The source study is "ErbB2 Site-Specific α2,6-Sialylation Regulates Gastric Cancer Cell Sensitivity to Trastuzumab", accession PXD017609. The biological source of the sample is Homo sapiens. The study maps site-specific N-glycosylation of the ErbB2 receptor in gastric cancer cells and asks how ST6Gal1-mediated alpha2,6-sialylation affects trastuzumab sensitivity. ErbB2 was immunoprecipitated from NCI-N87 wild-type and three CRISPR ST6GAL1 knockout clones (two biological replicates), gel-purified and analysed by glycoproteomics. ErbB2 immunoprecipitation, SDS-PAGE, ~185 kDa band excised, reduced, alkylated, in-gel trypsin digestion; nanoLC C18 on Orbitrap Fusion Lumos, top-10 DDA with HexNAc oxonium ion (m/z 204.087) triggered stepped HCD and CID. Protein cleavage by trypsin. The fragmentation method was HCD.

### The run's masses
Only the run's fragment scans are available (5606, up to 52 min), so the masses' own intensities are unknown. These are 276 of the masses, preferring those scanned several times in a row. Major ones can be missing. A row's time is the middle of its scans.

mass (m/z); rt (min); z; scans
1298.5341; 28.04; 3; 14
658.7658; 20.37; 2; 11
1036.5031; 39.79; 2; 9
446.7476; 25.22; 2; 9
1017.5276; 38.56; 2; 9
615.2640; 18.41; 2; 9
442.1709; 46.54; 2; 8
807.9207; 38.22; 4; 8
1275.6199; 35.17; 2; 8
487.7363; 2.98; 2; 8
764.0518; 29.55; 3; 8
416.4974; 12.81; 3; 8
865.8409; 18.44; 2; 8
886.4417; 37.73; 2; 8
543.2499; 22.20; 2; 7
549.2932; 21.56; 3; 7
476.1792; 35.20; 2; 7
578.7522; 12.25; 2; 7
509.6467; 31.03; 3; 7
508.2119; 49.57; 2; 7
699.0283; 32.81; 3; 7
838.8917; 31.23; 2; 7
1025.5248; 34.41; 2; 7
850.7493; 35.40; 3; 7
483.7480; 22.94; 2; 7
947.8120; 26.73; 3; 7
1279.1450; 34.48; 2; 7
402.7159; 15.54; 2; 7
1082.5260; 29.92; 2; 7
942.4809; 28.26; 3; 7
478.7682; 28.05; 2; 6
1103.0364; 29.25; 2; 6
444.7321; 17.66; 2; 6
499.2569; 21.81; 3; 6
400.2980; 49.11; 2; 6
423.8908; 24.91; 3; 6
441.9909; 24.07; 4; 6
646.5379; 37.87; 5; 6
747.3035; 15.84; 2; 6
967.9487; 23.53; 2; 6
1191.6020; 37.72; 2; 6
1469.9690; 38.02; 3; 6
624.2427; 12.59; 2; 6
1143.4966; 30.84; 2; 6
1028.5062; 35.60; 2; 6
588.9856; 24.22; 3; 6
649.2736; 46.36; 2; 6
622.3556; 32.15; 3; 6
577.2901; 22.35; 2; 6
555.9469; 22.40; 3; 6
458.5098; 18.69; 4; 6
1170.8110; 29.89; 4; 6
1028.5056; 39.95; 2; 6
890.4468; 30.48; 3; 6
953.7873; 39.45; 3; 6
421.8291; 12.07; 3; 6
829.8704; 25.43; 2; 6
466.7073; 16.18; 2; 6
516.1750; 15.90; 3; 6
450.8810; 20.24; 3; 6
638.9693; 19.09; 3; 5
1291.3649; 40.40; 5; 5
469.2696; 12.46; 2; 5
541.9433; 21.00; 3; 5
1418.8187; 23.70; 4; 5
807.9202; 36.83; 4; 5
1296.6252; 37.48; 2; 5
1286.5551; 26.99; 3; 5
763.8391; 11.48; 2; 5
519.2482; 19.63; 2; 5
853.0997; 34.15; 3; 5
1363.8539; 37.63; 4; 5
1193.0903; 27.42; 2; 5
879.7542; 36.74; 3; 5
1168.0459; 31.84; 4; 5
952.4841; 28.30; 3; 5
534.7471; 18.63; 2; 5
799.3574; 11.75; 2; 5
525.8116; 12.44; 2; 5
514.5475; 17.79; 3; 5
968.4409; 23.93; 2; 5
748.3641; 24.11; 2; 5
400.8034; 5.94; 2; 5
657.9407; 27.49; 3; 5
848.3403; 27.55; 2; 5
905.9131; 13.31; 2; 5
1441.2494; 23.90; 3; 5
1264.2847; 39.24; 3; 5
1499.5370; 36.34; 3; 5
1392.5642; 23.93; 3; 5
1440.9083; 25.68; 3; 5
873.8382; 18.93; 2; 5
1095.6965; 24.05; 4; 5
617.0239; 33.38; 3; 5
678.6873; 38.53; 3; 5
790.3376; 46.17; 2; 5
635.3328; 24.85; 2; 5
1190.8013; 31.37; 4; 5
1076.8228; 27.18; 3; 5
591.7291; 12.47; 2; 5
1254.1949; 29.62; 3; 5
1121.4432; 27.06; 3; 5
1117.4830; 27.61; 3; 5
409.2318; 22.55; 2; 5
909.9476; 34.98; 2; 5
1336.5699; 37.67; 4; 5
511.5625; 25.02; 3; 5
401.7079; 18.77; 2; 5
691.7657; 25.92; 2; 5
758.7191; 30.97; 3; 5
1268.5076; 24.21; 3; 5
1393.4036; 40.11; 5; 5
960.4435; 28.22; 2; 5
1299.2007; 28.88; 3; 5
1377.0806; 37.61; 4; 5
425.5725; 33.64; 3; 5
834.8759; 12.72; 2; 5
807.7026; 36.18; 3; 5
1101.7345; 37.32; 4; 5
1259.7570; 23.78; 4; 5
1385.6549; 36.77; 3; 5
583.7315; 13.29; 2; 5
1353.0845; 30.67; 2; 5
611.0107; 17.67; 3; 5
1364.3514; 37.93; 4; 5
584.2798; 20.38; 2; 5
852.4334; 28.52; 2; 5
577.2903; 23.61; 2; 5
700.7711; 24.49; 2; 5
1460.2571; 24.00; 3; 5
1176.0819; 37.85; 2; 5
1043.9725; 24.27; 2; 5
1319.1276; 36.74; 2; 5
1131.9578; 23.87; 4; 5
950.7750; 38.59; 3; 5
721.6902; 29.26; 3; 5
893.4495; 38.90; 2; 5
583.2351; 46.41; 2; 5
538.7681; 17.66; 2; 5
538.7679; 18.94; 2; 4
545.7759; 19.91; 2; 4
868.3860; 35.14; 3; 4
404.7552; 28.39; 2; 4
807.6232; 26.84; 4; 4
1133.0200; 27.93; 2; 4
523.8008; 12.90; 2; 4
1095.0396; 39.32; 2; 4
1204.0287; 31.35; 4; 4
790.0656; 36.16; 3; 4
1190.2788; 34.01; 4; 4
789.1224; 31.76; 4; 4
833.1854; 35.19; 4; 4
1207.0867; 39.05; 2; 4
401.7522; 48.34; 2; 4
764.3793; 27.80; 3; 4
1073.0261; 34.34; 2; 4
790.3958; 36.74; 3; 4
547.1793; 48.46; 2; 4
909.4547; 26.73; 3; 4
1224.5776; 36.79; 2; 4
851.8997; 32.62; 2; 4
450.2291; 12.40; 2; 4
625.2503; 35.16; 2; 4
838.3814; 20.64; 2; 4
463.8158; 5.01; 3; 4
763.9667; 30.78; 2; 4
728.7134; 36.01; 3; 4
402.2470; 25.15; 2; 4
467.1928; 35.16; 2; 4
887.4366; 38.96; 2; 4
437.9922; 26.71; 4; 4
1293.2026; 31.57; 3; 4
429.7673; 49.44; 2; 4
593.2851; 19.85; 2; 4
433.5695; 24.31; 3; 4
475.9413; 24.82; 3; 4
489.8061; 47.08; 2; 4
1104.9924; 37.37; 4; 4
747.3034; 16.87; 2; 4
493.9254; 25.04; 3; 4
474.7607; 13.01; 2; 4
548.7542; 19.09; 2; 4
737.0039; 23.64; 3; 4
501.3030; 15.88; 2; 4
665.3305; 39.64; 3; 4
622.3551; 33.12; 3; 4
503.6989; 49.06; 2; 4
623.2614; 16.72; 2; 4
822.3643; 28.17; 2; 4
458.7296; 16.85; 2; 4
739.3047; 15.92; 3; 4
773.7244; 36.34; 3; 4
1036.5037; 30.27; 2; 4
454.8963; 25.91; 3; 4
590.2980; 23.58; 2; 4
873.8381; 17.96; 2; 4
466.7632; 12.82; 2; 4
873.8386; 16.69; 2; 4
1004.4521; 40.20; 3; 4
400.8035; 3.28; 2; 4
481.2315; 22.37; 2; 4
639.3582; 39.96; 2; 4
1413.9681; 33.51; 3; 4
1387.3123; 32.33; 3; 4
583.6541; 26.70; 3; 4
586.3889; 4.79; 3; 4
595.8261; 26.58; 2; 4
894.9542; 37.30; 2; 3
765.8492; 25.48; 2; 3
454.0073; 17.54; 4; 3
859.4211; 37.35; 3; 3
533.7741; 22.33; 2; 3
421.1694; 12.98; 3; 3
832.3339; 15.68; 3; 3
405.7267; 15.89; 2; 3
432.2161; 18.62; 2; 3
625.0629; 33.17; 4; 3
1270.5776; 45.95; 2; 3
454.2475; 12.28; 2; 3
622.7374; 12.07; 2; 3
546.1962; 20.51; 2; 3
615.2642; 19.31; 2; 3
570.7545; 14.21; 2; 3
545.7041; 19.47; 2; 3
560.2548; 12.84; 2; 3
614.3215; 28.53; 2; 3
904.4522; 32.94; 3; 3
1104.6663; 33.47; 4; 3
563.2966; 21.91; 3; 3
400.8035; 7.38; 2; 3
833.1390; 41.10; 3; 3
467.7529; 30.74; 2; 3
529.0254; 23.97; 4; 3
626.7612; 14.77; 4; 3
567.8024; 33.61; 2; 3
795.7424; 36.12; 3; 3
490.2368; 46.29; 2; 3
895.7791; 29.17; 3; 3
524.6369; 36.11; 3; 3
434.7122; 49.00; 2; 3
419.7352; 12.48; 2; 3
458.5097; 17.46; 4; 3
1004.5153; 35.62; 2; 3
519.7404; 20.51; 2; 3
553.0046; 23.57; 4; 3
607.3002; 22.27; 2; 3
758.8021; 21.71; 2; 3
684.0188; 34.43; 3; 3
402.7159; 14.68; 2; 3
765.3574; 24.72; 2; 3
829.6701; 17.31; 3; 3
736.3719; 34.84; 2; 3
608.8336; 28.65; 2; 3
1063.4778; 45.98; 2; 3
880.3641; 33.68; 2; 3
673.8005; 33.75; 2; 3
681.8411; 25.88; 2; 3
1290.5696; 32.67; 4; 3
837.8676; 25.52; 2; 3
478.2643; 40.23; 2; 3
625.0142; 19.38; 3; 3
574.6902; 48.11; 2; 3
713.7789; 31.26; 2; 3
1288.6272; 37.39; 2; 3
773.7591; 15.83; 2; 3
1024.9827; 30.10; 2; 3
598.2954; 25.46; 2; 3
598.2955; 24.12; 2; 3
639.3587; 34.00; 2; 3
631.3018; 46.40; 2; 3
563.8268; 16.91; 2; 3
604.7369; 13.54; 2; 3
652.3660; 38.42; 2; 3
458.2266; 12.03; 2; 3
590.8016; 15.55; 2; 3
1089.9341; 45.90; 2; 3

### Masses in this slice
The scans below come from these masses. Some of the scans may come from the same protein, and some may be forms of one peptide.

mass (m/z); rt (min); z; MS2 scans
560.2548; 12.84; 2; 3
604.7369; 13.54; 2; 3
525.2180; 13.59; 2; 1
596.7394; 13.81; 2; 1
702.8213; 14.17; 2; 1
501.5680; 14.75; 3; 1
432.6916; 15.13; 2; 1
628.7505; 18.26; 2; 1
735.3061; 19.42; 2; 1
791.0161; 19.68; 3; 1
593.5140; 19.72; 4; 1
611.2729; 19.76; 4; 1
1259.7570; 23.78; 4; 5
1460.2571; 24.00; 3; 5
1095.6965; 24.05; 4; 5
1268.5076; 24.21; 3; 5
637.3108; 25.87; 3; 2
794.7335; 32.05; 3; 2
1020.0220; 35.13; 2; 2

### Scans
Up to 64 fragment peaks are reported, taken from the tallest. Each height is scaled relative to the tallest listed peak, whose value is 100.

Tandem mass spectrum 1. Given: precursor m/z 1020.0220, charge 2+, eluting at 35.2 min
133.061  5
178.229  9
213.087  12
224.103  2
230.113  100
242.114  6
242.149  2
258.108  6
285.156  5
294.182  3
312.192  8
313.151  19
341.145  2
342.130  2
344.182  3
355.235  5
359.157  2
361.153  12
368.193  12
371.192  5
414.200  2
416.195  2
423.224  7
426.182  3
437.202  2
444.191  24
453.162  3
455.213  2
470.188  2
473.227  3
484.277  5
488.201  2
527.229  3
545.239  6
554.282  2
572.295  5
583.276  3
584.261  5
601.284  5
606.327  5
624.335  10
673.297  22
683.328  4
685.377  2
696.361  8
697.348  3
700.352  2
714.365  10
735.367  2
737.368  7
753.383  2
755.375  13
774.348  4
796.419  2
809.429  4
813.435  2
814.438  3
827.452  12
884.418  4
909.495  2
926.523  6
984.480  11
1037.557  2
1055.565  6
Marked peaks: 133.061 y1 +N, 230.113 y2 +P, 361.153 y3 +M, 673.297 y7, 774.348 y8 +T, 984.480 y10 +PL, 355.235 b3 +LLQ, 484.277 b4 +E, 714.365 b6 +TE, 827.452 b7 +L, 926.523 b8 +V, 1055.565 b9 +E, 213.087 y2-NH3, 696.361 b6-H2O, 697.348 b6-NH3, 809.429 b7-H2O, 909.495 b8-NH3, 1037.557 b9-H2O, 224.103 int(PSG-H2O), 242.114 int(PSG), 242.149 int(LQ), 258.108 int(QE), 294.182 int(PLT-H2O), 312.192 int(PLT), 313.151 int(PSGA), 341.145 int(QET-H2O), 344.182 int(TEL), 359.157 int(QET), 371.192 int(LQE), 444.191 int(PSGAM), 473.227 int(ETEL), 488.201 int(QETE)
Putative peptide: LLQETELVEPLTPSGAMPN [high]
From: Receptor tyrosine-protein kinase erbB-2 (ERBB2, P04626)

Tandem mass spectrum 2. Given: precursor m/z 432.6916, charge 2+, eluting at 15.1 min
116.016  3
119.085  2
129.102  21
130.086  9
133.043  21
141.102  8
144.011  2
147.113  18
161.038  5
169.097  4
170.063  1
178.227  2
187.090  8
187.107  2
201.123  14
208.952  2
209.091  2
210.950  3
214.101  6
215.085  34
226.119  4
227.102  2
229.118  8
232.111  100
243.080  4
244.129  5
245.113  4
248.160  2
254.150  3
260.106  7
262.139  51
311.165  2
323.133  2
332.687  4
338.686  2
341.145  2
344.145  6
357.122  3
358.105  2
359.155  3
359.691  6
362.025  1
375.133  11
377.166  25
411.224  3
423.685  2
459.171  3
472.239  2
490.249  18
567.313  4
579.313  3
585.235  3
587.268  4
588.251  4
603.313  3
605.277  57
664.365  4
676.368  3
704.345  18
Marked peaks: 147.113 y1 +K, 262.139 y2 +D, 377.166 y3 +D, 490.249 y4 +L, 605.277 y5 +D, 704.345 y6 +V, 260.106 b2 +C[Carbamidomethyl]V, 375.133 b3 +D, 129.102 y1-H2O, 130.086 y1-NH3, 244.129 y2-H2O, 245.113 y2-NH3, 359.155 y3-H2O, 472.239 y4-H2O, 587.268 y5-H2O, 588.251 y5-NH3, 357.122 b3-H2O, 585.235 b5-H2O, 133.043 a1, 232.111 a2, 423.685 precursor-H2O++, 201.123 int(DL-CO), 229.118 int(DL), 344.145 int(DLD), 459.171 int(DLDD)
Putative peptide: C[Carbamidomethyl]VDLDDK [high]
From: Receptor tyrosine-protein kinase erbB-2 (ERBB2, P04626)

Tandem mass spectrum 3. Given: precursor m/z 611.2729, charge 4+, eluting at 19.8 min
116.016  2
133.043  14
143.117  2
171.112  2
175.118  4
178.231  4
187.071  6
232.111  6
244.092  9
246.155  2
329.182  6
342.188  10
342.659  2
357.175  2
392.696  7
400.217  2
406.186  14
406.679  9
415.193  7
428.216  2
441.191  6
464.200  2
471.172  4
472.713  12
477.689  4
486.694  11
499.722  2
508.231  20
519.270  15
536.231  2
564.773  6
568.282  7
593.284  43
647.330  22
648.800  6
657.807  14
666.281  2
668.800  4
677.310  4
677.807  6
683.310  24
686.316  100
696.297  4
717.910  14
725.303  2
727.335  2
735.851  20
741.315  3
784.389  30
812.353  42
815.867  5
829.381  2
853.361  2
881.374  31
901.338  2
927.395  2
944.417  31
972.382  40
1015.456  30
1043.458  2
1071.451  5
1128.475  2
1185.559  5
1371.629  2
Marked peaks: 175.118 y1 +R, 246.155 y2 +A, 406.186 y3 +C[Carbamidomethyl], 519.270 y4 +L, 647.330 y5 +Q, 784.389 y6 +H, 392.696 y6++, 944.417 y7 +C[Carbamidomethyl], 472.713 y7++, 1015.456 y8 +A, 508.231 y8++, 564.773 y9++ +L, 1185.559 y10 +G, 593.284 y10++, 657.807 y11++ +E, 1371.629 y12 +G, 686.316 y12++, 735.851 y13++ +V, 815.867 y14++ +C[Carbamidomethyl], 342.188 b3 +ANR, 568.282 b5 +PE, 683.310 b6 +D, 812.353 b7 +E, 406.679 b7++, 972.382 b8 +C[Carbamidomethyl], 486.694 b8++, 1071.451 b9 +V, 536.231 b9++, 1128.475 b10 +G, 927.395 y7-NH3, 464.200 y7-NH3++, 499.722 y8-NH3++, 648.800 y11-H2O++, 677.310 y12-H2O++, 677.807 y12-NH3++, 727.335 y13-NH3++, 666.281 b6-NH3, 477.689 b8-H2O++, 741.315 b14-NH3++, 1043.458 a9, 143.117 int(GL-CO), 171.112 int(GL), 187.071 int(GE), 244.092 int(GEG), 357.175 int(GEGL), 471.172 int(PEDE), 133.043 Imm-C(cam)
Putative peptide: ANRPEDEC[Carbamidomethyl]VGEGLAC[Carbamidomethyl]HQLC[Carbamidomethyl]AR [high]
From: Receptor tyrosine-protein kinase erbB-2 (ERBB2, P04626)

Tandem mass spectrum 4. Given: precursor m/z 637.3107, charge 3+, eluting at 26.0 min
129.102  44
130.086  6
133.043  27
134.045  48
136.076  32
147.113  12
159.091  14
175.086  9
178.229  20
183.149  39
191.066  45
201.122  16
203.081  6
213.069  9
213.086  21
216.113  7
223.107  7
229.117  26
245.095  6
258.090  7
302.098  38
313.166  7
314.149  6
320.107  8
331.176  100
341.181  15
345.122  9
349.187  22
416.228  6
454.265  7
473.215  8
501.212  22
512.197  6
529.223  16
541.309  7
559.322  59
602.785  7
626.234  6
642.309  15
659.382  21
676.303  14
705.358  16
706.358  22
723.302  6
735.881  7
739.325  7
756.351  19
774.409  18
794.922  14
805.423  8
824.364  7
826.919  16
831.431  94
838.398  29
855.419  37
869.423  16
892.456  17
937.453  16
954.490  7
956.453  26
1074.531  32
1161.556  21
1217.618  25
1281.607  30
Marked peaks: 147.113 y1 +K, 349.187 y2 +W[Oxidation], 559.322 y4 +PI, 706.358 y5 +M[Oxidation], 869.423 y6 +Y, 956.453 y7 +S, 1281.607 y10 +PDL, 705.358 y11++ +K, 826.919 y14++ +SGV, 258.090 b2 +C[Carbamidomethyl]P, 345.122 b3 +S, 501.212 b5 +GV, 602.785 b11++, 676.303 b12++ +M[Oxidation], 129.102 y1-H2O, 130.086 y1-NH3, 331.176 y2-H2O, 541.309 y4-H2O, 805.423 y6-CH4SO, 892.456 y7-CH4SO, 1217.618 y10-CH4SO, 794.922 y14-CH4SO++, 824.364 b8-NH3, 133.043 a1, 473.215 a5, 341.181 int(KPD), 454.265 int(KPDL), 723.302 int(PDLSYM[Oxidation]), 136.076 Imm-Y, 159.091 Imm-W
Putative peptide: C[Carbamidomethyl]PSGVKPDLSYM[Oxidation]PIW[Oxidation]K [medium]
From: Receptor tyrosine-protein kinase erbB-2 (ERBB2, P04626), if the peptide is right

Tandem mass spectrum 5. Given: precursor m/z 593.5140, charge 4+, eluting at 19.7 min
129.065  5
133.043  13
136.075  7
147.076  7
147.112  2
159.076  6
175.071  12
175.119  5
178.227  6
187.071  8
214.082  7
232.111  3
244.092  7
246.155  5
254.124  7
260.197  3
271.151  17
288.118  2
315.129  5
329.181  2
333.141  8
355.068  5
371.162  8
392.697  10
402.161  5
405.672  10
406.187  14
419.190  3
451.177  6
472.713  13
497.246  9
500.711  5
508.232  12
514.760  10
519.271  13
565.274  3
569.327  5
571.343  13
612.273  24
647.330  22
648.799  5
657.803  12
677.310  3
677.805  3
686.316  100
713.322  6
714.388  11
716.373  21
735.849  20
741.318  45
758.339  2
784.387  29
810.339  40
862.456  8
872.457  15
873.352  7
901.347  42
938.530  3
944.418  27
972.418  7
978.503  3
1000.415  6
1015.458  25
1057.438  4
Against scan 3, the neutral mass is about 71.04 Da lighter. Recurring here: that scan's y6++, y7, y7++, y8, y8++, y11++, y12++ and y13++. Shifted by that mass, divided by the ion's charge: that scan's b3 to 271.151 (b2 here), b5 to 497.246 (b4 here), b6 to 612.273 (b5 here), b7 to 741.318 (b6 here), b7++ to 371.162 (b6++ here).
Marked peaks: 175.119 y1 +R, 246.155 y2 +A, 406.187 y3 +C[Carbamidomethyl], 519.271 y4 +L, 647.330 y5 +Q, 784.387 y6 +H, 392.697 y6++, 944.418 y7 +C[Carbamidomethyl], 472.713 y7++, 1015.458 y8 +A, 508.232 y8++, 657.803 y11++ +EGL, 686.316 y12++ +G, 735.849 y13++ +V, 271.151 b2 +NR, 497.246 b4 +PE, 612.273 b5 +D, 741.318 b6 +E, 371.162 b6++, 901.347 b7 +C[Carbamidomethyl], 451.177 b7++, 1000.415 b8 +V, 500.711 b8++, 1057.438 b9 +G, 648.799 y11-H2O++, 677.310 y12-H2O++, 677.805 y12-NH3++, 254.124 b2-NH3, 713.322 a6, 873.352 a7, 972.418 a8, 159.076 int(GE-CO), 187.071 int(GE), 244.092 int(GEG), 133.043 Imm-C(cam)
Putative peptide: NRPEDEC[Carbamidomethyl]VGEGLAC[Carbamidomethyl]HQLC[Carbamidomethyl]AR [high]
From: Receptor tyrosine-protein kinase erbB-2 (ERBB2, P04626)

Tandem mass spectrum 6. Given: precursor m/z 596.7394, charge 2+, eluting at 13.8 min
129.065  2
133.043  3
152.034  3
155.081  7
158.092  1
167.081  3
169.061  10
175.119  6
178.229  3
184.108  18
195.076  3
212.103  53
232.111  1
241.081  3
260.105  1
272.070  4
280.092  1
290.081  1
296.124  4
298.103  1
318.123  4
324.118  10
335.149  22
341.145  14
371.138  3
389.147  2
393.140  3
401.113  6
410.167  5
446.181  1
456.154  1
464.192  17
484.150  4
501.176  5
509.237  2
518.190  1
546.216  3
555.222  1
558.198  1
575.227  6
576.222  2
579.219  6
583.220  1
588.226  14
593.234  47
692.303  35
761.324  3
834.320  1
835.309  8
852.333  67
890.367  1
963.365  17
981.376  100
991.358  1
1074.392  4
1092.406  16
Marked peaks: 175.119 y1 +R, 335.149 y2 +C[Carbamidomethyl], 464.192 y3 +E, 593.234 y4 +E, 692.303 y5 +V, 852.333 y6 +C[Carbamidomethyl], 981.376 y7 +E, 555.222 y8++ +Q, 212.103 b2 +[Delta:H(2)C(2)]-GQ, 341.145 b3 +E, 501.176 b4 +C[Carbamidomethyl], 158.092 y1-NH3, 318.123 y2-NH3, 446.181 y3-H2O, 575.227 y4-H2O, 834.320 y6-H2O, 835.309 y6-NH3, 963.365 y7-H2O, 1092.406 y8-NH3, 546.216 y8-H2O++, 195.076 b2-NH3, 324.118 b3-NH3, 484.150 b4-NH3, 583.220 b5-NH3, 184.108 a2, 588.226 precursor-NH3++, 232.111 int(C[Carbamidomethyl]V-CO), 260.105 int(C[Carbamidomethyl]V), 272.070 int(EC[Carbamidomethyl]-H2O), 290.081 int(EC[Carbamidomethyl]), 371.138 int(EC[Carbamidomethyl]V-H2O), 389.147 int(EC[Carbamidomethyl]V), 518.190 int(EC[Carbamidomethyl]VE), 133.043 Imm-C(cam)
Putative peptide: [Delta:H(2)C(2)]-GQEC[Carbamidomethyl]VEEC[Carbamidomethyl]R [fairly high]
From: Receptor tyrosine-protein kinase erbB-2 (ERBB2, P04626)

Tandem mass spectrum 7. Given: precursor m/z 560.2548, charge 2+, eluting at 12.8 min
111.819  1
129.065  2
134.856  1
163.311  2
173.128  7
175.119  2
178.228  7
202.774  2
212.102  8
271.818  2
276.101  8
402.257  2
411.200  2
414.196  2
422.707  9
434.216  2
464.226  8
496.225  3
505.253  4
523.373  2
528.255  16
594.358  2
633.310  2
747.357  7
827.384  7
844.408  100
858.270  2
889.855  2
Marked peaks: 175.119 y1 +R, 434.216 y3 +QM, 505.253 y4 +A, 633.310 y5 +Q, 747.357 y6 +N, 844.408 y7 +P, 422.707 y7++, 496.225 y8++ +M[Oxidation], 129.065 b2 +GA, 276.101 b3 +M[Oxidation], 827.384 y7-NH3, 414.196 y7-NH3++, 464.226 y8-CH4SO++, 212.102 b3-CH4SO, 528.255 precursor-CH4SO++, 411.200 int(PNQA)
Putative peptide: GAM[Oxidation]PNQAQMR [high]
From: Receptor tyrosine-protein kinase erbB-2 (ERBB2, P04626)

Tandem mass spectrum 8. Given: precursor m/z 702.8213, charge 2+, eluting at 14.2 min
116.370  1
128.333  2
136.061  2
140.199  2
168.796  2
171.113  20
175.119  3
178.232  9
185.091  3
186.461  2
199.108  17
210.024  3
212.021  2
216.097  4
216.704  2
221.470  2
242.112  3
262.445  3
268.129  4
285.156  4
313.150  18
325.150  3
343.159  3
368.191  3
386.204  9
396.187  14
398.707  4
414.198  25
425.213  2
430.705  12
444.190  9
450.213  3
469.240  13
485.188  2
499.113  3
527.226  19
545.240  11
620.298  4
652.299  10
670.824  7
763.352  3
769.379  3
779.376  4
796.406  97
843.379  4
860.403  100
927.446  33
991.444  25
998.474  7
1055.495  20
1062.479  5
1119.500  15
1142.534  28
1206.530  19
Marked peaks: 175.119 y1 +R, 450.213 y3 +QM[Oxidation], 763.352 y6 +NQA, 860.403 y7 +P, 430.705 y7++, 991.444 y8 +M, 1062.479 y9 +A, 1119.500 y10 +G, 1206.530 y11 +S, 652.299 y12++ +P, 199.108 b2 +TP, 343.159 b4 +SG, 414.198 b5 +A, 545.240 b6 +M, 796.406 y7-CH4SO, 843.379 y7-NH3, 398.707 y7-CH4SO++, 927.446 y8-CH4SO, 1142.534 y11-CH4SO, 620.298 y12-CH4SO++, 268.129 b3-H2O, 325.150 b4-H2O, 396.187 b5-H2O, 527.226 b6-H2O, 171.113 a2, 386.204 a5, 670.824 precursor-CH4SO++, 185.091 int(PS), 216.097 int(SGA), 242.112 int(PSG), 313.150 int(PSGA), 444.190 int(PSGAM)
Putative peptide: TPSGAMPNQAQM[Oxidation]R [high]
From: Receptor tyrosine-protein kinase erbB-2 (ERBB2, P04626)

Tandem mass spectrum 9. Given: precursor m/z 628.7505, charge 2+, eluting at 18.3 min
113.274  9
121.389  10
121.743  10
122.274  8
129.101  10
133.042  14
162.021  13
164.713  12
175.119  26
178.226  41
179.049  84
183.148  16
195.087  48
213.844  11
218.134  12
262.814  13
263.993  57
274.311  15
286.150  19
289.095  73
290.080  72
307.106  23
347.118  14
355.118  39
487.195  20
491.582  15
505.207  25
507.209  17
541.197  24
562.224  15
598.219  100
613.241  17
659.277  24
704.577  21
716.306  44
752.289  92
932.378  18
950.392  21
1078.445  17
Marked peaks: 179.049 y1 +C[Carbamidomethyl], 307.106 y2 +Q, 505.207 y4 +PT, 562.224 y5 +G, 659.277 y6 +P, 716.306 y7 +G, 195.087 b2 +GH, 355.118 b3 +C[Carbamidomethyl], 541.197 b4 +W, 598.219 b5 +G, 752.289 b7 +PG, 950.392 b9 +PT, 1078.445 b10 +Q, 289.095 y2-H2O, 290.080 y2-NH3, 487.195 y4-H2O, 932.378 b9-H2O, 347.118 int(C[Carbamidomethyl]W), 133.042 Imm-C(cam)
Putative peptide: GHC[Carbamidomethyl]WGPGPTQC[Carbamidomethyl] [high]
From: Receptor tyrosine-protein kinase erbB-2 (ERBB2, P04626)

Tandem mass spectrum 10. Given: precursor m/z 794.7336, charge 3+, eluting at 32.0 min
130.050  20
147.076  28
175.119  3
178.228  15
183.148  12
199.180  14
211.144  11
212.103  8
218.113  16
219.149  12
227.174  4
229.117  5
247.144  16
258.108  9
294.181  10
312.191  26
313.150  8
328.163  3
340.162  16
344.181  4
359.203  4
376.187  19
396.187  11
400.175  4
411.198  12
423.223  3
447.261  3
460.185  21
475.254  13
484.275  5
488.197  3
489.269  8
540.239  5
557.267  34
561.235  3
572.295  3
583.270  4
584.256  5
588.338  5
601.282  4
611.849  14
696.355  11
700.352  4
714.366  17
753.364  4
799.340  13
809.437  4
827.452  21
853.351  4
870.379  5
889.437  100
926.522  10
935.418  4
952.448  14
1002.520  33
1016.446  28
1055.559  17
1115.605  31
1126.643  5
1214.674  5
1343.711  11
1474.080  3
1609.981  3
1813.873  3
Compared with scan 1, the neutral mass is about 343.15 Da heavier. Recurring here: that scan's b4, b6, b7, b8 and b9. Shifted by that mass: that scan's y7 to 1016.446 (y10 here).
Marked peaks: 147.076 y1 +Q, 218.113 y2 +A, 557.267 y5 +PNQ, 1016.446 y10, 227.174 b2 +LL, 484.275 b4 +QE, 714.366 b6 +TE, 827.452 b7 +L, 926.522 b8 +V, 1055.559 b9 +E, 130.050 y1-NH3, 328.163 y3-H2O, 540.239 y5-NH3, 952.448 y10-CH4SO, 696.355 b6-H2O, 809.437 b7-H2O, 199.180 a2, 294.181 int(PLT-H2O), 312.191 int(PLT), 313.150 int(PSGA), 340.162 int(PNQ), 344.181 int(TEL), 411.198 int(PNQA), 460.185 int(PSGAM[Oxidation]), 488.197 int(QETE)
Putative peptide: LLQETELVEPLTPSGAM[Oxidation]PNQAQ [fairly high]
From: Receptor tyrosine-protein kinase erbB-2 (ERBB2, P04626)

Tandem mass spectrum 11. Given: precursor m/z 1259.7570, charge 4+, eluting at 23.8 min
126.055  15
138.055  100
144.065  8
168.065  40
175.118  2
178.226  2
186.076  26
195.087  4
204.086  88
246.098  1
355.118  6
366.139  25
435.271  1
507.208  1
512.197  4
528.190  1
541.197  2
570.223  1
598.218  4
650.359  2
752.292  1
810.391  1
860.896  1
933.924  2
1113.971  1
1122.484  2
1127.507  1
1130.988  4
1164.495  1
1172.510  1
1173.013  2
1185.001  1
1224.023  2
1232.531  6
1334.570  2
Marked peaks: 175.118 y1 +R, 435.271 y3 +FL, 650.359 y5 +SQ, 810.391 y6 +C[Carbamidomethyl], 860.896 y15++, 195.087 b2 +GH, 355.118 b3 +C[Carbamidomethyl], 541.197 b4 +W, 598.218 b5 +G, 752.292 b7 +PG, 570.223 a5, 138.055 oxonium HexNAc fragment, 144.065 oxonium HexNAc fragment, 168.065 oxonium HexNAc-2H2O, 186.076 oxonium HexNAc-H2O, 204.086 oxonium HexNAc, 366.139 oxonium HexHexNAc, 512.197 oxonium HexHexNAcFuc, 528.190 oxonium Hex2HexNAc, 1130.988 Y0++, 1232.531 Y1++
Putative peptide: GHC[Carbamidomethyl]WGPGPTQC[Carbamidomethyl]VNC[Carbamidomethyl]SQFLR plus an N-glycan near 2774 Da; its composition is open, taking the precursor as the M+1 isotope peak [fairly high]
From: Receptor tyrosine-protein kinase erbB-2 (ERBB2, P04626)

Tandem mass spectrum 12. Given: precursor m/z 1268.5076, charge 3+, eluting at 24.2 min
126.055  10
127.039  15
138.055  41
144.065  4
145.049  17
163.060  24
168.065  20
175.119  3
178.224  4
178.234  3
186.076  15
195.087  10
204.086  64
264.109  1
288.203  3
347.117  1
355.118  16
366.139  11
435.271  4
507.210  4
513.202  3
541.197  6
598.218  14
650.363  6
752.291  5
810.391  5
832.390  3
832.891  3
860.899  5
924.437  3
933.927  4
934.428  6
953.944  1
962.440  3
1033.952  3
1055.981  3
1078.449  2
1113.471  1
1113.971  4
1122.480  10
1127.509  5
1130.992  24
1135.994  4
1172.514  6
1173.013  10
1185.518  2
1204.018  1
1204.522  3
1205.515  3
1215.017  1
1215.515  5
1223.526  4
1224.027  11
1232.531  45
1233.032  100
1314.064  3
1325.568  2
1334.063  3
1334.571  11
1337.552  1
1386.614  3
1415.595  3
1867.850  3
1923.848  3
Marked peaks: 175.119 y1 +R, 288.203 y2 +L, 435.271 y3 +F, 650.363 y5 +SQ, 810.391 y6 +C[Carbamidomethyl], 924.437 y7 +N, 832.390 y14++, 860.899 y15++ +G, 953.944 y16++ +W, 1033.952 y17++ +C[Carbamidomethyl], 195.087 b2 +GH, 355.118 b3 +C[Carbamidomethyl], 541.197 b4 +W, 598.218 b5 +G, 752.291 b7 +PG, 1078.449 b10 +PTQ, 1337.552 b12 +C[Carbamidomethyl]V, 513.202 a4, 138.055 oxonium HexNAc fragment, 144.065 oxonium HexNAc fragment, 168.065 oxonium HexNAc-2H2O, 186.076 oxonium HexNAc-H2O, 204.086 oxonium HexNAc, 366.139 oxonium HexHexNAc, 1130.992 Y0++, 1232.531 Y1++, 1334.063 Y2++, 347.117 int(C[Carbamidomethyl]W), 832.891 y14++ 13C, 1233.032 Y1++ 13C, 1334.571 Y2++ 13C
Putative peptide: GHC[Carbamidomethyl]WGPGPTQC[Carbamidomethyl]VN[Glycan:HexNAc2Hex7]C[Carbamidomethyl]SQFLR with an M+2 precursor [fairly high]
From: Receptor tyrosine-protein kinase erbB-2 (ERBB2, P04626)

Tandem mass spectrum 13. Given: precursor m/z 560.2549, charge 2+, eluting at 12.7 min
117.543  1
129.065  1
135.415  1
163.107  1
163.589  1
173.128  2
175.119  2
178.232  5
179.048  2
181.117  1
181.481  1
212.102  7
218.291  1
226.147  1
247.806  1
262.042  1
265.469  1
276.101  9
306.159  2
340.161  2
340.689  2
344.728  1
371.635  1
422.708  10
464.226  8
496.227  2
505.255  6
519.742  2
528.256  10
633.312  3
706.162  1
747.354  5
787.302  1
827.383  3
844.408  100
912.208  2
The same precursor as scan 7 and at about the same time. Recurring here: scan 7's b3, y1, y4, y5, y6, y7, y7++ and y8++.
Marked peaks: 175.119 y1 +R, 306.159 y2 +M, 505.255 y4 +AQ, 633.312 y5 +Q, 747.354 y6 +N, 844.408 y7 +P, 422.708 y7++, 496.227 y8++ +M[Oxidation], 129.065 b2 +GA, 276.101 b3 +M[Oxidation], 827.383 y7-NH3, 464.226 y8-CH4SO++, 212.102 b3-CH4SO, 528.256 precursor-CH4SO++, 340.161 int(PNQ)
Putative peptide: GAM[Oxidation]PNQAQMR [high]
From: Receptor tyrosine-protein kinase erbB-2 (ERBB2, P04626)

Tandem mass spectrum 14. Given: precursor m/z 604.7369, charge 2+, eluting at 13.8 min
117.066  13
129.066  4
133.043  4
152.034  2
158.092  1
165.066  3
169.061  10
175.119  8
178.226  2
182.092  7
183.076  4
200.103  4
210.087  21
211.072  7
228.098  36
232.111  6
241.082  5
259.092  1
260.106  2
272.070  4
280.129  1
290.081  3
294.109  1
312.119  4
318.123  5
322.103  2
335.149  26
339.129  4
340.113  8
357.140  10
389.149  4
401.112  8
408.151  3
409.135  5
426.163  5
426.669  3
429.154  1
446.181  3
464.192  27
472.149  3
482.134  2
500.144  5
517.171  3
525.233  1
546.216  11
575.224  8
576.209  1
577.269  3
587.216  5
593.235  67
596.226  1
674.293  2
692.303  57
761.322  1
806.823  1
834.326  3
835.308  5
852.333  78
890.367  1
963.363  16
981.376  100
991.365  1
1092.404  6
Against scan 6, this peptide measures about 15.99 Da heavier. The peaks in common include that scan's y1, y2, y3, y4, y5, y6 and y7. Shifted by that mass: scan 6's b2 to 228.098, b3 to 357.140, b4 to 517.171.
Marked peaks: 175.119 y1 +R, 335.149 y2 +C[Carbamidomethyl], 464.192 y3 +E, 593.235 y4 +E, 692.303 y5 +V, 852.333 y6 +C[Carbamidomethyl], 426.669 y6++, 981.376 y7 +E, 228.098 b2 +[Acetyl]-GQ, 357.140 b3 +E, 517.171 b4 +C[Carbamidomethyl], 158.092 y1-NH3, 318.123 y2-NH3, 446.181 y3-H2O, 575.224 y4-H2O, 576.209 y4-NH3, 674.293 y5-H2O, 834.326 y6-H2O, 835.308 y6-NH3, 963.363 y7-H2O, 1092.404 y8-NH3, 546.216 y8-H2O++, 210.087 b2-H2O, 211.072 b2-NH3, 339.129 b3-H2O, 340.113 b3-NH3, 500.144 b4-NH3, 200.103 a2, 596.226 precursor-NH3++, 232.111 int(C[Carbamidomethyl]V-CO), 241.082 int(EE-H2O), 259.092 int(EE), 260.106 int(C[Carbamidomethyl]V), 272.070 int(EC[Carbamidomethyl]-H2O), 290.081 int(EC[Carbamidomethyl]), 389.149 int(EC[Carbamidomethyl]V), 133.043 Imm-C(cam)
Putative peptide: [Acetyl]-GQEC[Carbamidomethyl]VEEC[Carbamidomethyl]R [medium]
From: Receptor tyrosine-protein kinase erbB-2 (ERBB2, P04626), if the peptide is right

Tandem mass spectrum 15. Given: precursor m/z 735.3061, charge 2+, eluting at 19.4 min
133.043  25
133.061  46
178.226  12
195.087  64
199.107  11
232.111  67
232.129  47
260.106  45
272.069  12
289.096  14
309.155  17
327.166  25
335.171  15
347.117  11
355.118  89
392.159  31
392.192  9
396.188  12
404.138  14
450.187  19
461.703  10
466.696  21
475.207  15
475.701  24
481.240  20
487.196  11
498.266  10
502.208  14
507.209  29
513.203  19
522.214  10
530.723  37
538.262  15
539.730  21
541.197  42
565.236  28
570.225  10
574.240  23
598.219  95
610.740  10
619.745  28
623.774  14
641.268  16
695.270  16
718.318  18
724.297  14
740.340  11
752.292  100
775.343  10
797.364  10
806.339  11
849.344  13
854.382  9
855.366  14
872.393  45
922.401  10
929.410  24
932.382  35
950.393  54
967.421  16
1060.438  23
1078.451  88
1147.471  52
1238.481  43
Relative to scan 9, the neutral mass is about 213.11 Da heavier. The peaks in common include scan 9's b2, b3, b4, b5, b7, b9 and b10. Moved by the same mass: that scan's y1 to 392.159 (y3 here), y4 to 718.318 (y6 here), y5 to 775.343 (y7 here), y6 to 872.393 (y8 here), y7 to 929.410 (y9 here).
Marked peaks: 133.061 y1 +N, 232.129 y2 +V, 392.159 y3 +C[Carbamidomethyl], 718.318 y6 +PTQ, 775.343 y7 +G, 872.393 y8 +P, 929.410 y9 +G, 195.087 b2 +GH, 355.118 b3 +C[Carbamidomethyl], 541.197 b4 +W, 598.219 b5 +G, 695.270 b6 +P, 752.292 b7 +G, 849.344 b8 +P, 950.393 b9 +T, 475.701 b9++, 1078.451 b10 +Q, 539.730 b10++, 1238.481 b11 +C[Carbamidomethyl], 619.745 b11++, 502.208 y4-H2O, 854.382 y8-H2O, 855.366 y8-NH3, 932.382 b9-H2O, 466.696 b9-H2O++, 1060.438 b10-H2O, 530.723 b10-H2O++, 610.740 b11-H2O++, 513.203 a4, 570.225 a5, 724.297 a7, 922.401 a9, 199.107 int(PT), 232.111 int(C[Carbamidomethyl]V-CO), 260.106 int(C[Carbamidomethyl]V), 289.096 int(QC[Carbamidomethyl]), 309.155 int(GPGP), 327.166 int(PTQ), 347.117 int(C[Carbamidomethyl]W), 404.138 int(C[Carbamidomethyl]WG), 481.240 int(PGPTQ), 487.196 int(PTQC[Carbamidomethyl]), 641.268 int(PGPTQC[Carbamidomethyl]), 133.043 Imm-C(cam)
Putative peptide: GHC[Carbamidomethyl]WGPGPTQC[Carbamidomethyl]VN [high]
From: Receptor tyrosine-protein kinase erbB-2 (ERBB2, P04626)

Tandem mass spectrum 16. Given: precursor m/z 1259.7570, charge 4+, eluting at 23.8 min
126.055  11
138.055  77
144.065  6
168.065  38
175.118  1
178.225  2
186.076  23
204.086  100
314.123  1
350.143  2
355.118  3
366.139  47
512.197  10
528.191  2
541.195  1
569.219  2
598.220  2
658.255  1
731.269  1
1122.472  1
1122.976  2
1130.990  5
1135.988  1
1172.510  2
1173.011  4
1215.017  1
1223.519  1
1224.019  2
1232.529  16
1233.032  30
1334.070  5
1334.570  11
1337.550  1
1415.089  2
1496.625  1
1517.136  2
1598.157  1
Marked peaks: 175.118 y1 +R, 355.118 b3 +GHC[Carbamidomethyl], 541.195 b4 +W, 598.220 b5 +G, 1337.550 b12, 138.055 oxonium HexNAc fragment, 144.065 oxonium HexNAc fragment, 168.065 oxonium HexNAc-2H2O, 186.076 oxonium HexNAc-H2O, 204.086 oxonium HexNAc, 366.139 oxonium HexHexNAc, 512.197 oxonium HexHexNAcFuc, 528.191 oxonium Hex2HexNAc, 1130.990 Y0++, 1232.529 Y1++, 1334.070 Y2++, 1415.089 Y3++, 1233.032 Y1++ 13C, 1334.570 Y2++ 13C
Putative peptide: GHC[Carbamidomethyl]WGPGPTQC[Carbamidomethyl]VNC[Carbamidomethyl]SQFLR carrying about 2774 Da of N-glycan of unsettled composition, taking the precursor as the M+1 isotope peak [fairly high]
From: Receptor tyrosine-protein kinase erbB-2 (ERBB2, P04626)

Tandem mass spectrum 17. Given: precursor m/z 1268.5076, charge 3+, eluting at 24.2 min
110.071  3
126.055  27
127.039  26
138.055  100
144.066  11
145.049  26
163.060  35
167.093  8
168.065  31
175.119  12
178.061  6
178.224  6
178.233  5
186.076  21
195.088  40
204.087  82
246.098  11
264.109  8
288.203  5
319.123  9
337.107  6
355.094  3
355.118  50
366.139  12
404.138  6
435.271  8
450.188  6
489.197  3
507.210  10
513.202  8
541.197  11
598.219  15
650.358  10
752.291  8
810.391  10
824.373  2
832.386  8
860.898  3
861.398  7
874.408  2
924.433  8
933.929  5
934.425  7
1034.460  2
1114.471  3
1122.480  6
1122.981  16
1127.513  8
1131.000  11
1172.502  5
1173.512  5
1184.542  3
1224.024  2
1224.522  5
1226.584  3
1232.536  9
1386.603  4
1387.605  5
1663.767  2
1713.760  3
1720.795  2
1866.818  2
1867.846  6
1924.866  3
Marked peaks: 175.119 y1 +R, 288.203 y2 +L, 435.271 y3 +F, 650.358 y5 +SQ, 810.391 y6 +C[Carbamidomethyl], 924.433 y7 +N, 1663.767 y14, 832.386 y14++, 1720.795 y15 +G, 860.898 y15++, 195.088 b2 +GH, 355.118 b3 +C[Carbamidomethyl], 178.061 b3++, 541.197 b4 +W, 598.219 b5 +G, 752.291 b7 +PG, 337.107 b3-H2O, 167.093 a2, 513.202 a4, 138.055 oxonium HexNAc fragment, 144.066 oxonium HexNAc fragment, 168.065 oxonium HexNAc-2H2O, 186.076 oxonium HexNAc-H2O, 204.087 oxonium HexNAc, 366.139 oxonium HexHexNAc, 1131.000 Y0++, 1232.536 Y1++, 404.138 int(C[Carbamidomethyl]WG), 110.071 Imm-H, 861.398 y15++ 13C
Putative peptide: GHC[Carbamidomethyl]WGPGPTQC[Carbamidomethyl]VN[Glycan:HexNAc2Hex7]C[Carbamidomethyl]SQFLR with an M+2 precursor [fairly high]
From: Receptor tyrosine-protein kinase erbB-2 (ERBB2, P04626)

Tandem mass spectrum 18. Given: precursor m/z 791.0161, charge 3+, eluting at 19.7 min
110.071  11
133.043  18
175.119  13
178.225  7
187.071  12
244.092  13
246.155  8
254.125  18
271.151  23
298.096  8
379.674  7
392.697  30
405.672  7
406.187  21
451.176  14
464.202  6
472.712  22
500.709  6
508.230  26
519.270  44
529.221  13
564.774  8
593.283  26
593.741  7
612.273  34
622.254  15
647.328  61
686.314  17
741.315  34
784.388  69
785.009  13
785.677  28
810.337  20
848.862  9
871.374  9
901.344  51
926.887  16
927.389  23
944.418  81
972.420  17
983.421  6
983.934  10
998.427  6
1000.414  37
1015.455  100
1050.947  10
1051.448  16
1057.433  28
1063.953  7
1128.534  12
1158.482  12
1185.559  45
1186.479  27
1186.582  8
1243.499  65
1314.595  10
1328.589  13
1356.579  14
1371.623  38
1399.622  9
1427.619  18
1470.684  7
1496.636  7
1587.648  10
Same neutral mass as scan 5, at another charge and at about the same time. Recurring here: that scan's y5, y6, y6++, y7, y7++, y8, y8++ and y12++.
Marked peaks: 175.119 y1 +R, 246.155 y2 +A, 406.187 y3 +C[Carbamidomethyl], 519.270 y4 +L, 647.328 y5 +Q, 784.388 y6 +H, 392.697 y6++, 944.418 y7 +C[Carbamidomethyl], 472.712 y7++, 1015.455 y8 +A, 508.230 y8++, 1128.534 y9 +L, 564.774 y9++, 1185.559 y10 +G, 593.283 y10++, 1314.595 y11 +E, 1371.623 y12 +G, 686.314 y12++, 1470.684 y13 +V, 1050.947 y18++, 271.151 b2 +NR, 612.273 b5 +PED, 741.315 b6 +E, 901.344 b7 +C[Carbamidomethyl], 451.176 b7++, 1000.414 b8 +V, 500.709 b8++, 1057.433 b9 +G, 529.221 b9++, 1186.479 b10 +E, 593.741 b10++, 1243.499 b11 +G, 622.254 b11++, 1356.579 b12 +L, 1427.619 b13 +A, 1587.648 b14 +C[Carbamidomethyl], 926.887 b16++ +HQ, 983.421 b17++ +L, 927.389 y7-NH3, 464.202 y7-NH3++, 998.427 y8-NH3, 871.374 y15-H2O++, 254.125 b2-NH3, 972.420 a8, 1158.482 a10, 1328.589 a12, 1399.622 a13, 785.009 precursor-H2O+++, 187.071 int(GE), 244.092 int(GEG), 298.096 int(C[Carbamidomethyl]H), 110.071 Imm-H, 133.043 Imm-C(cam), 1051.448 y18++ 13C
Putative peptide: NRPEDEC[Carbamidomethyl]VGEGLAC[Carbamidomethyl]HQLC[Carbamidomethyl]AR [high]
From: Receptor tyrosine-protein kinase erbB-2 (ERBB2, P04626)

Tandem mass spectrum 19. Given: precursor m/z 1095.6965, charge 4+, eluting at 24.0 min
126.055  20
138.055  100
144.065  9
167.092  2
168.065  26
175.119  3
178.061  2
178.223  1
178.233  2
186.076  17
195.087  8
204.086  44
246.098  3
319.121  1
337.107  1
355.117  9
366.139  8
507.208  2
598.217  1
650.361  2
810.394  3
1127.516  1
Marked peaks: no assignments
Putative peptide: no confident match

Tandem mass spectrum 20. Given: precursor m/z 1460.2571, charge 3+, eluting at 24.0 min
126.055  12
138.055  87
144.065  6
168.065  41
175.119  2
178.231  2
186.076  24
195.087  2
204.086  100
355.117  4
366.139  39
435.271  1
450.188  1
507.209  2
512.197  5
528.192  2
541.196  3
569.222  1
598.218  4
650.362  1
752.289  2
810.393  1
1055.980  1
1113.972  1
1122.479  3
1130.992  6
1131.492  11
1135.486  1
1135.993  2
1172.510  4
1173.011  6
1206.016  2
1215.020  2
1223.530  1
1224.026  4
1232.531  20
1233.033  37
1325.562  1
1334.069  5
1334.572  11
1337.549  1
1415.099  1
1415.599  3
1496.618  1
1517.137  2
Marked peaks: 175.119 y1 +R, 435.271 y3 +FL, 650.362 y5 +SQ, 810.393 y6 +C[Carbamidomethyl], 195.087 b2 +GH, 355.117 b3 +C[Carbamidomethyl], 541.196 b4 +W, 598.218 b5 +G, 752.289 b7 +PG, 1337.549 b12, 138.055 oxonium HexNAc fragment, 144.065 oxonium HexNAc fragment, 168.065 oxonium HexNAc-2H2O, 186.076 oxonium HexNAc-H2O, 204.086 oxonium HexNAc, 366.139 oxonium HexHexNAc, 512.197 oxonium HexHexNAcFuc, 528.192 oxonium Hex2HexNAc, 1130.992 Y0++, 1232.531 Y1++, 1334.069 Y2++, 1415.099 Y3++, 1131.492 Y0++ 13C, 1233.033 Y1++ 13C, 1334.572 Y2++ 13C, 1415.599 Y3++ 13C
Putative peptide: GHC[Carbamidomethyl]WGPGPTQC[Carbamidomethyl]VNC[Carbamidomethyl]SQFLR with an N-glycan of about 2118 Da, composition not settled [fairly high]
From: Receptor tyrosine-protein kinase erbB-2 (ERBB2, P04626)

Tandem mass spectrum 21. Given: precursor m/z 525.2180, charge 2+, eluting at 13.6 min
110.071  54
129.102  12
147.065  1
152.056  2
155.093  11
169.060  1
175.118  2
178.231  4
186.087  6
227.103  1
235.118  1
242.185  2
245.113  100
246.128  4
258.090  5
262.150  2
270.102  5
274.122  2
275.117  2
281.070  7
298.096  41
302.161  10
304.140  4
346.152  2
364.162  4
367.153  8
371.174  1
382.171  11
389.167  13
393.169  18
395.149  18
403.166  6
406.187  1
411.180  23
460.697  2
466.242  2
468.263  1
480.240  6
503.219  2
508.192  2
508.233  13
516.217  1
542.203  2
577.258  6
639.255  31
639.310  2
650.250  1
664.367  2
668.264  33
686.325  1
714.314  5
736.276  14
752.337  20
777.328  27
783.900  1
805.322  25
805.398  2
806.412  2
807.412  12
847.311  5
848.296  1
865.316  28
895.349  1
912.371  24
Marked peaks: 245.113 y2 +PE, 382.171 y3 +H, 542.203 y4 +C[Carbamidomethyl], 639.255 y5 +P, 752.337 y6 +L, 912.371 y7 +C[Carbamidomethyl], 298.096 b2 +HC[Carbamidomethyl], 411.180 b3 +L, 508.233 b4 +P, 668.264 b5 +C[Carbamidomethyl], 805.322 b6 +H, 403.166 b6++, 227.103 y2-H2O, 364.162 y3-H2O, 393.169 b3-H2O, 650.250 b5-H2O, 270.102 a2, 480.240 a4, 777.328 a6, 516.217 precursor-H2O++, 235.118 int(HP), 246.128 int(C[Carbamidomethyl]L-CO), 258.090 int(PC[Carbamidomethyl]), 274.122 int(C[Carbamidomethyl]L), 371.174 int(C[Carbamidomethyl]LP), 395.149 int(PC[Carbamidomethyl]H), 110.071 Imm-H
Putative peptide: HC[Carbamidomethyl]LPC[Carbamidomethyl]HPE [high]
From: Receptor tyrosine-protein kinase erbB-2 (ERBB2, P04626)

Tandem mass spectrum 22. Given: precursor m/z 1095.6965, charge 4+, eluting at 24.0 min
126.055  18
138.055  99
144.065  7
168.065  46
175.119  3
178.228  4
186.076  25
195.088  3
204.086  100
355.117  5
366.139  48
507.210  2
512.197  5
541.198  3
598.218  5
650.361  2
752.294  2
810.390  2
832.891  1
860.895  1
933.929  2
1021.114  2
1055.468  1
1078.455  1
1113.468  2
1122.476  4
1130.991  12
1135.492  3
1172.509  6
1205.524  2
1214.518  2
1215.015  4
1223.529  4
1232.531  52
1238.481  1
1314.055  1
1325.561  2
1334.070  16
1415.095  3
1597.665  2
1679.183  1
Marked peaks: 175.119 y1 +R, 650.361 y5, 810.390 y6 +C[Carbamidomethyl], 860.895 y15++, 195.088 b2 +GH, 355.117 b3 +C[Carbamidomethyl], 541.198 b4 +W, 598.218 b5 +G, 752.294 b7 +PG, 1078.455 b10 +PTQ, 1238.481 b11 +C[Carbamidomethyl], 138.055 oxonium HexNAc fragment, 144.065 oxonium HexNAc fragment, 168.065 oxonium HexNAc-2H2O, 186.076 oxonium HexNAc-H2O, 204.086 oxonium HexNAc, 366.139 oxonium HexHexNAc, 512.197 oxonium HexHexNAcFuc, 1130.991 Y0++, 1232.531 Y1++, 1334.070 Y2++, 1415.095 Y3++
Putative peptide: GHC[Carbamidomethyl]WGPGPTQC[Carbamidomethyl]VNC[Carbamidomethyl]SQFLR with an N-glycan of about 2118 Da, composition not settled, taking the precursor as the M+1 isotope peak [fairly high]
From: Receptor tyrosine-protein kinase erbB-2 (ERBB2, P04626)

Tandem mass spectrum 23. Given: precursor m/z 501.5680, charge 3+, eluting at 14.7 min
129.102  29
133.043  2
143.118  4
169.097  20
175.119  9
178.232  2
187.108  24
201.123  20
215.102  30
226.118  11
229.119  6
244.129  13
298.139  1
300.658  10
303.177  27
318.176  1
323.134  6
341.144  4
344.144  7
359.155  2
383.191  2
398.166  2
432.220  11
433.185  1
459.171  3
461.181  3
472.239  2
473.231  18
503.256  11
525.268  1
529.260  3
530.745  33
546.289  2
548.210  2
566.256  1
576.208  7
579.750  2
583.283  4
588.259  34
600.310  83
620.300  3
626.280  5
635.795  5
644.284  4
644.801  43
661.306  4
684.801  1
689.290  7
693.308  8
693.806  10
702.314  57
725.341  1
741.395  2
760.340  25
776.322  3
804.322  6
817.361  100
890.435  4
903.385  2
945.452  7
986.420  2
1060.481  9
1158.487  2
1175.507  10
Marked peaks: 175.119 y1 +R, 303.177 y2 +Q, 432.220 y3 +E, 503.256 y4 +A, 600.310 y5 +P, 300.658 y5++, 760.340 y6 +C[Carbamidomethyl], 817.361 y7 +G, 945.452 y8 +K, 473.231 y8++, 1060.481 y9 +D, 530.745 y9++, 1175.507 y10 +D, 588.259 y10++, 644.801 y11++ +L, 702.314 y12++ +D, 215.102 b2 +VD, 903.385 b8, 583.283 y5-NH3, 1158.487 y10-NH3, 579.750 y10-NH3++, 635.795 y11-H2O++, 693.308 y12-H2O++, 693.806 y12-NH3++, 725.341 b7-H2O, 187.108 a2, 169.097 int(PA), 201.123 int(DL-CO), 229.119 int(DL), 244.129 int(DK), 298.139 int(PAE), 344.144 int(DLD), 359.155 int(DDK), 459.171 int(DLDD), 461.181 int(DKGC[Carbamidomethyl]), 472.239 int(LDDK), 133.043 Imm-C(cam)
Putative peptide: VDLDDKGC[Carbamidomethyl]PAEQR [high]
From: Receptor tyrosine-protein kinase erbB-2 (ERBB2, P04626)

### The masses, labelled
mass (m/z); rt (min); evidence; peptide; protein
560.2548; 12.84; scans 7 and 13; GAM[Oxidation]PNQAQMR; ERBB2
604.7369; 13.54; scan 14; [Acetyl]-GQEC[Carbamidomethyl]VEEC[Carbamidomethyl]R (uncertain); ERBB2, if the peptide is right
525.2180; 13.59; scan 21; HC[Carbamidomethyl]LPC[Carbamidomethyl]HPE; ERBB2
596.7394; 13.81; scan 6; [Delta:H(2)C(2)]-GQEC[Carbamidomethyl]VEEC[Carbamidomethyl]R; ERBB2
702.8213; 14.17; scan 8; TPSGAMPNQAQM[Oxidation]R; ERBB2
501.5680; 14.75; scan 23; VDLDDKGC[Carbamidomethyl]PAEQR; ERBB2
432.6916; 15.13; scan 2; C[Carbamidomethyl]VDLDDK; ERBB2
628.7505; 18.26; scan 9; GHC[Carbamidomethyl]WGPGPTQC[Carbamidomethyl]; ERBB2
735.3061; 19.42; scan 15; GHC[Carbamidomethyl]WGPGPTQC[Carbamidomethyl]VN; ERBB2
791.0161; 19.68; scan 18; NRPEDEC[Carbamidomethyl]VGEGLAC[Carbamidomethyl]HQLC[Carbamidomethyl]AR; ERBB2
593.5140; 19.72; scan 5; NRPEDEC[Carbamidomethyl]VGEGLAC[Carbamidomethyl]HQLC[Carbamidomethyl]AR; ERBB2
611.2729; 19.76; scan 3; ANRPEDEC[Carbamidomethyl]VGEGLAC[Carbamidomethyl]HQLC[Carbamidomethyl]AR; ERBB2
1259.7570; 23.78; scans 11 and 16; GHC[Carbamidomethyl]WGPGPTQC[Carbamidomethyl]VNC[Carbamidomethyl]SQFLR, glycosylated (about 2774 Da of glycan, composition uncertain), taking the precursor as the M+1 isotope peak; ERBB2
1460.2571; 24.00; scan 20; GHC[Carbamidomethyl]WGPGPTQC[Carbamidomethyl]VNC[Carbamidomethyl]SQFLR plus an N-glycan near 2118 Da; its composition is open; ERBB2
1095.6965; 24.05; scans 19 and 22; GHC[Carbamidomethyl]WGPGPTQC[Carbamidomethyl]VNC[Carbamidomethyl]SQFLR carrying about 2118 Da of N-glycan of unsettled composition, taking the precursor as the M+1 isotope peak; ERBB2
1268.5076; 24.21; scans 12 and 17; GHC[Carbamidomethyl]WGPGPTQC[Carbamidomethyl]VN[Glycan:HexNAc2Hex7]C[Carbamidomethyl]SQFLR with an M+2 precursor; ERBB2
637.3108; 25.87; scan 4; C[Carbamidomethyl]PSGVKPDLSYM[Oxidation]PIW[Oxidation]K (uncertain); ERBB2, if the peptide is right
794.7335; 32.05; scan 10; LLQETELVEPLTPSGAM[Oxidation]PNQAQ; ERBB2
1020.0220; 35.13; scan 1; LLQETELVEPLTPSGAMPN; ERBB2

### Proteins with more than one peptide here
- Scans 1, 2, 3, 5, 6, 7, 8, 9, 10, 11, 12, 13, 15, 16, 17, 18, 20, 21, 22 and 23: 13 peptides of Receptor tyrosine-protein kinase erbB-2 (ERBB2, P04626). These scans cover residues 497-545, 559-566, 634-647 and 690-713 of its 1255 residues. Scans 4 and 14 may belong here too.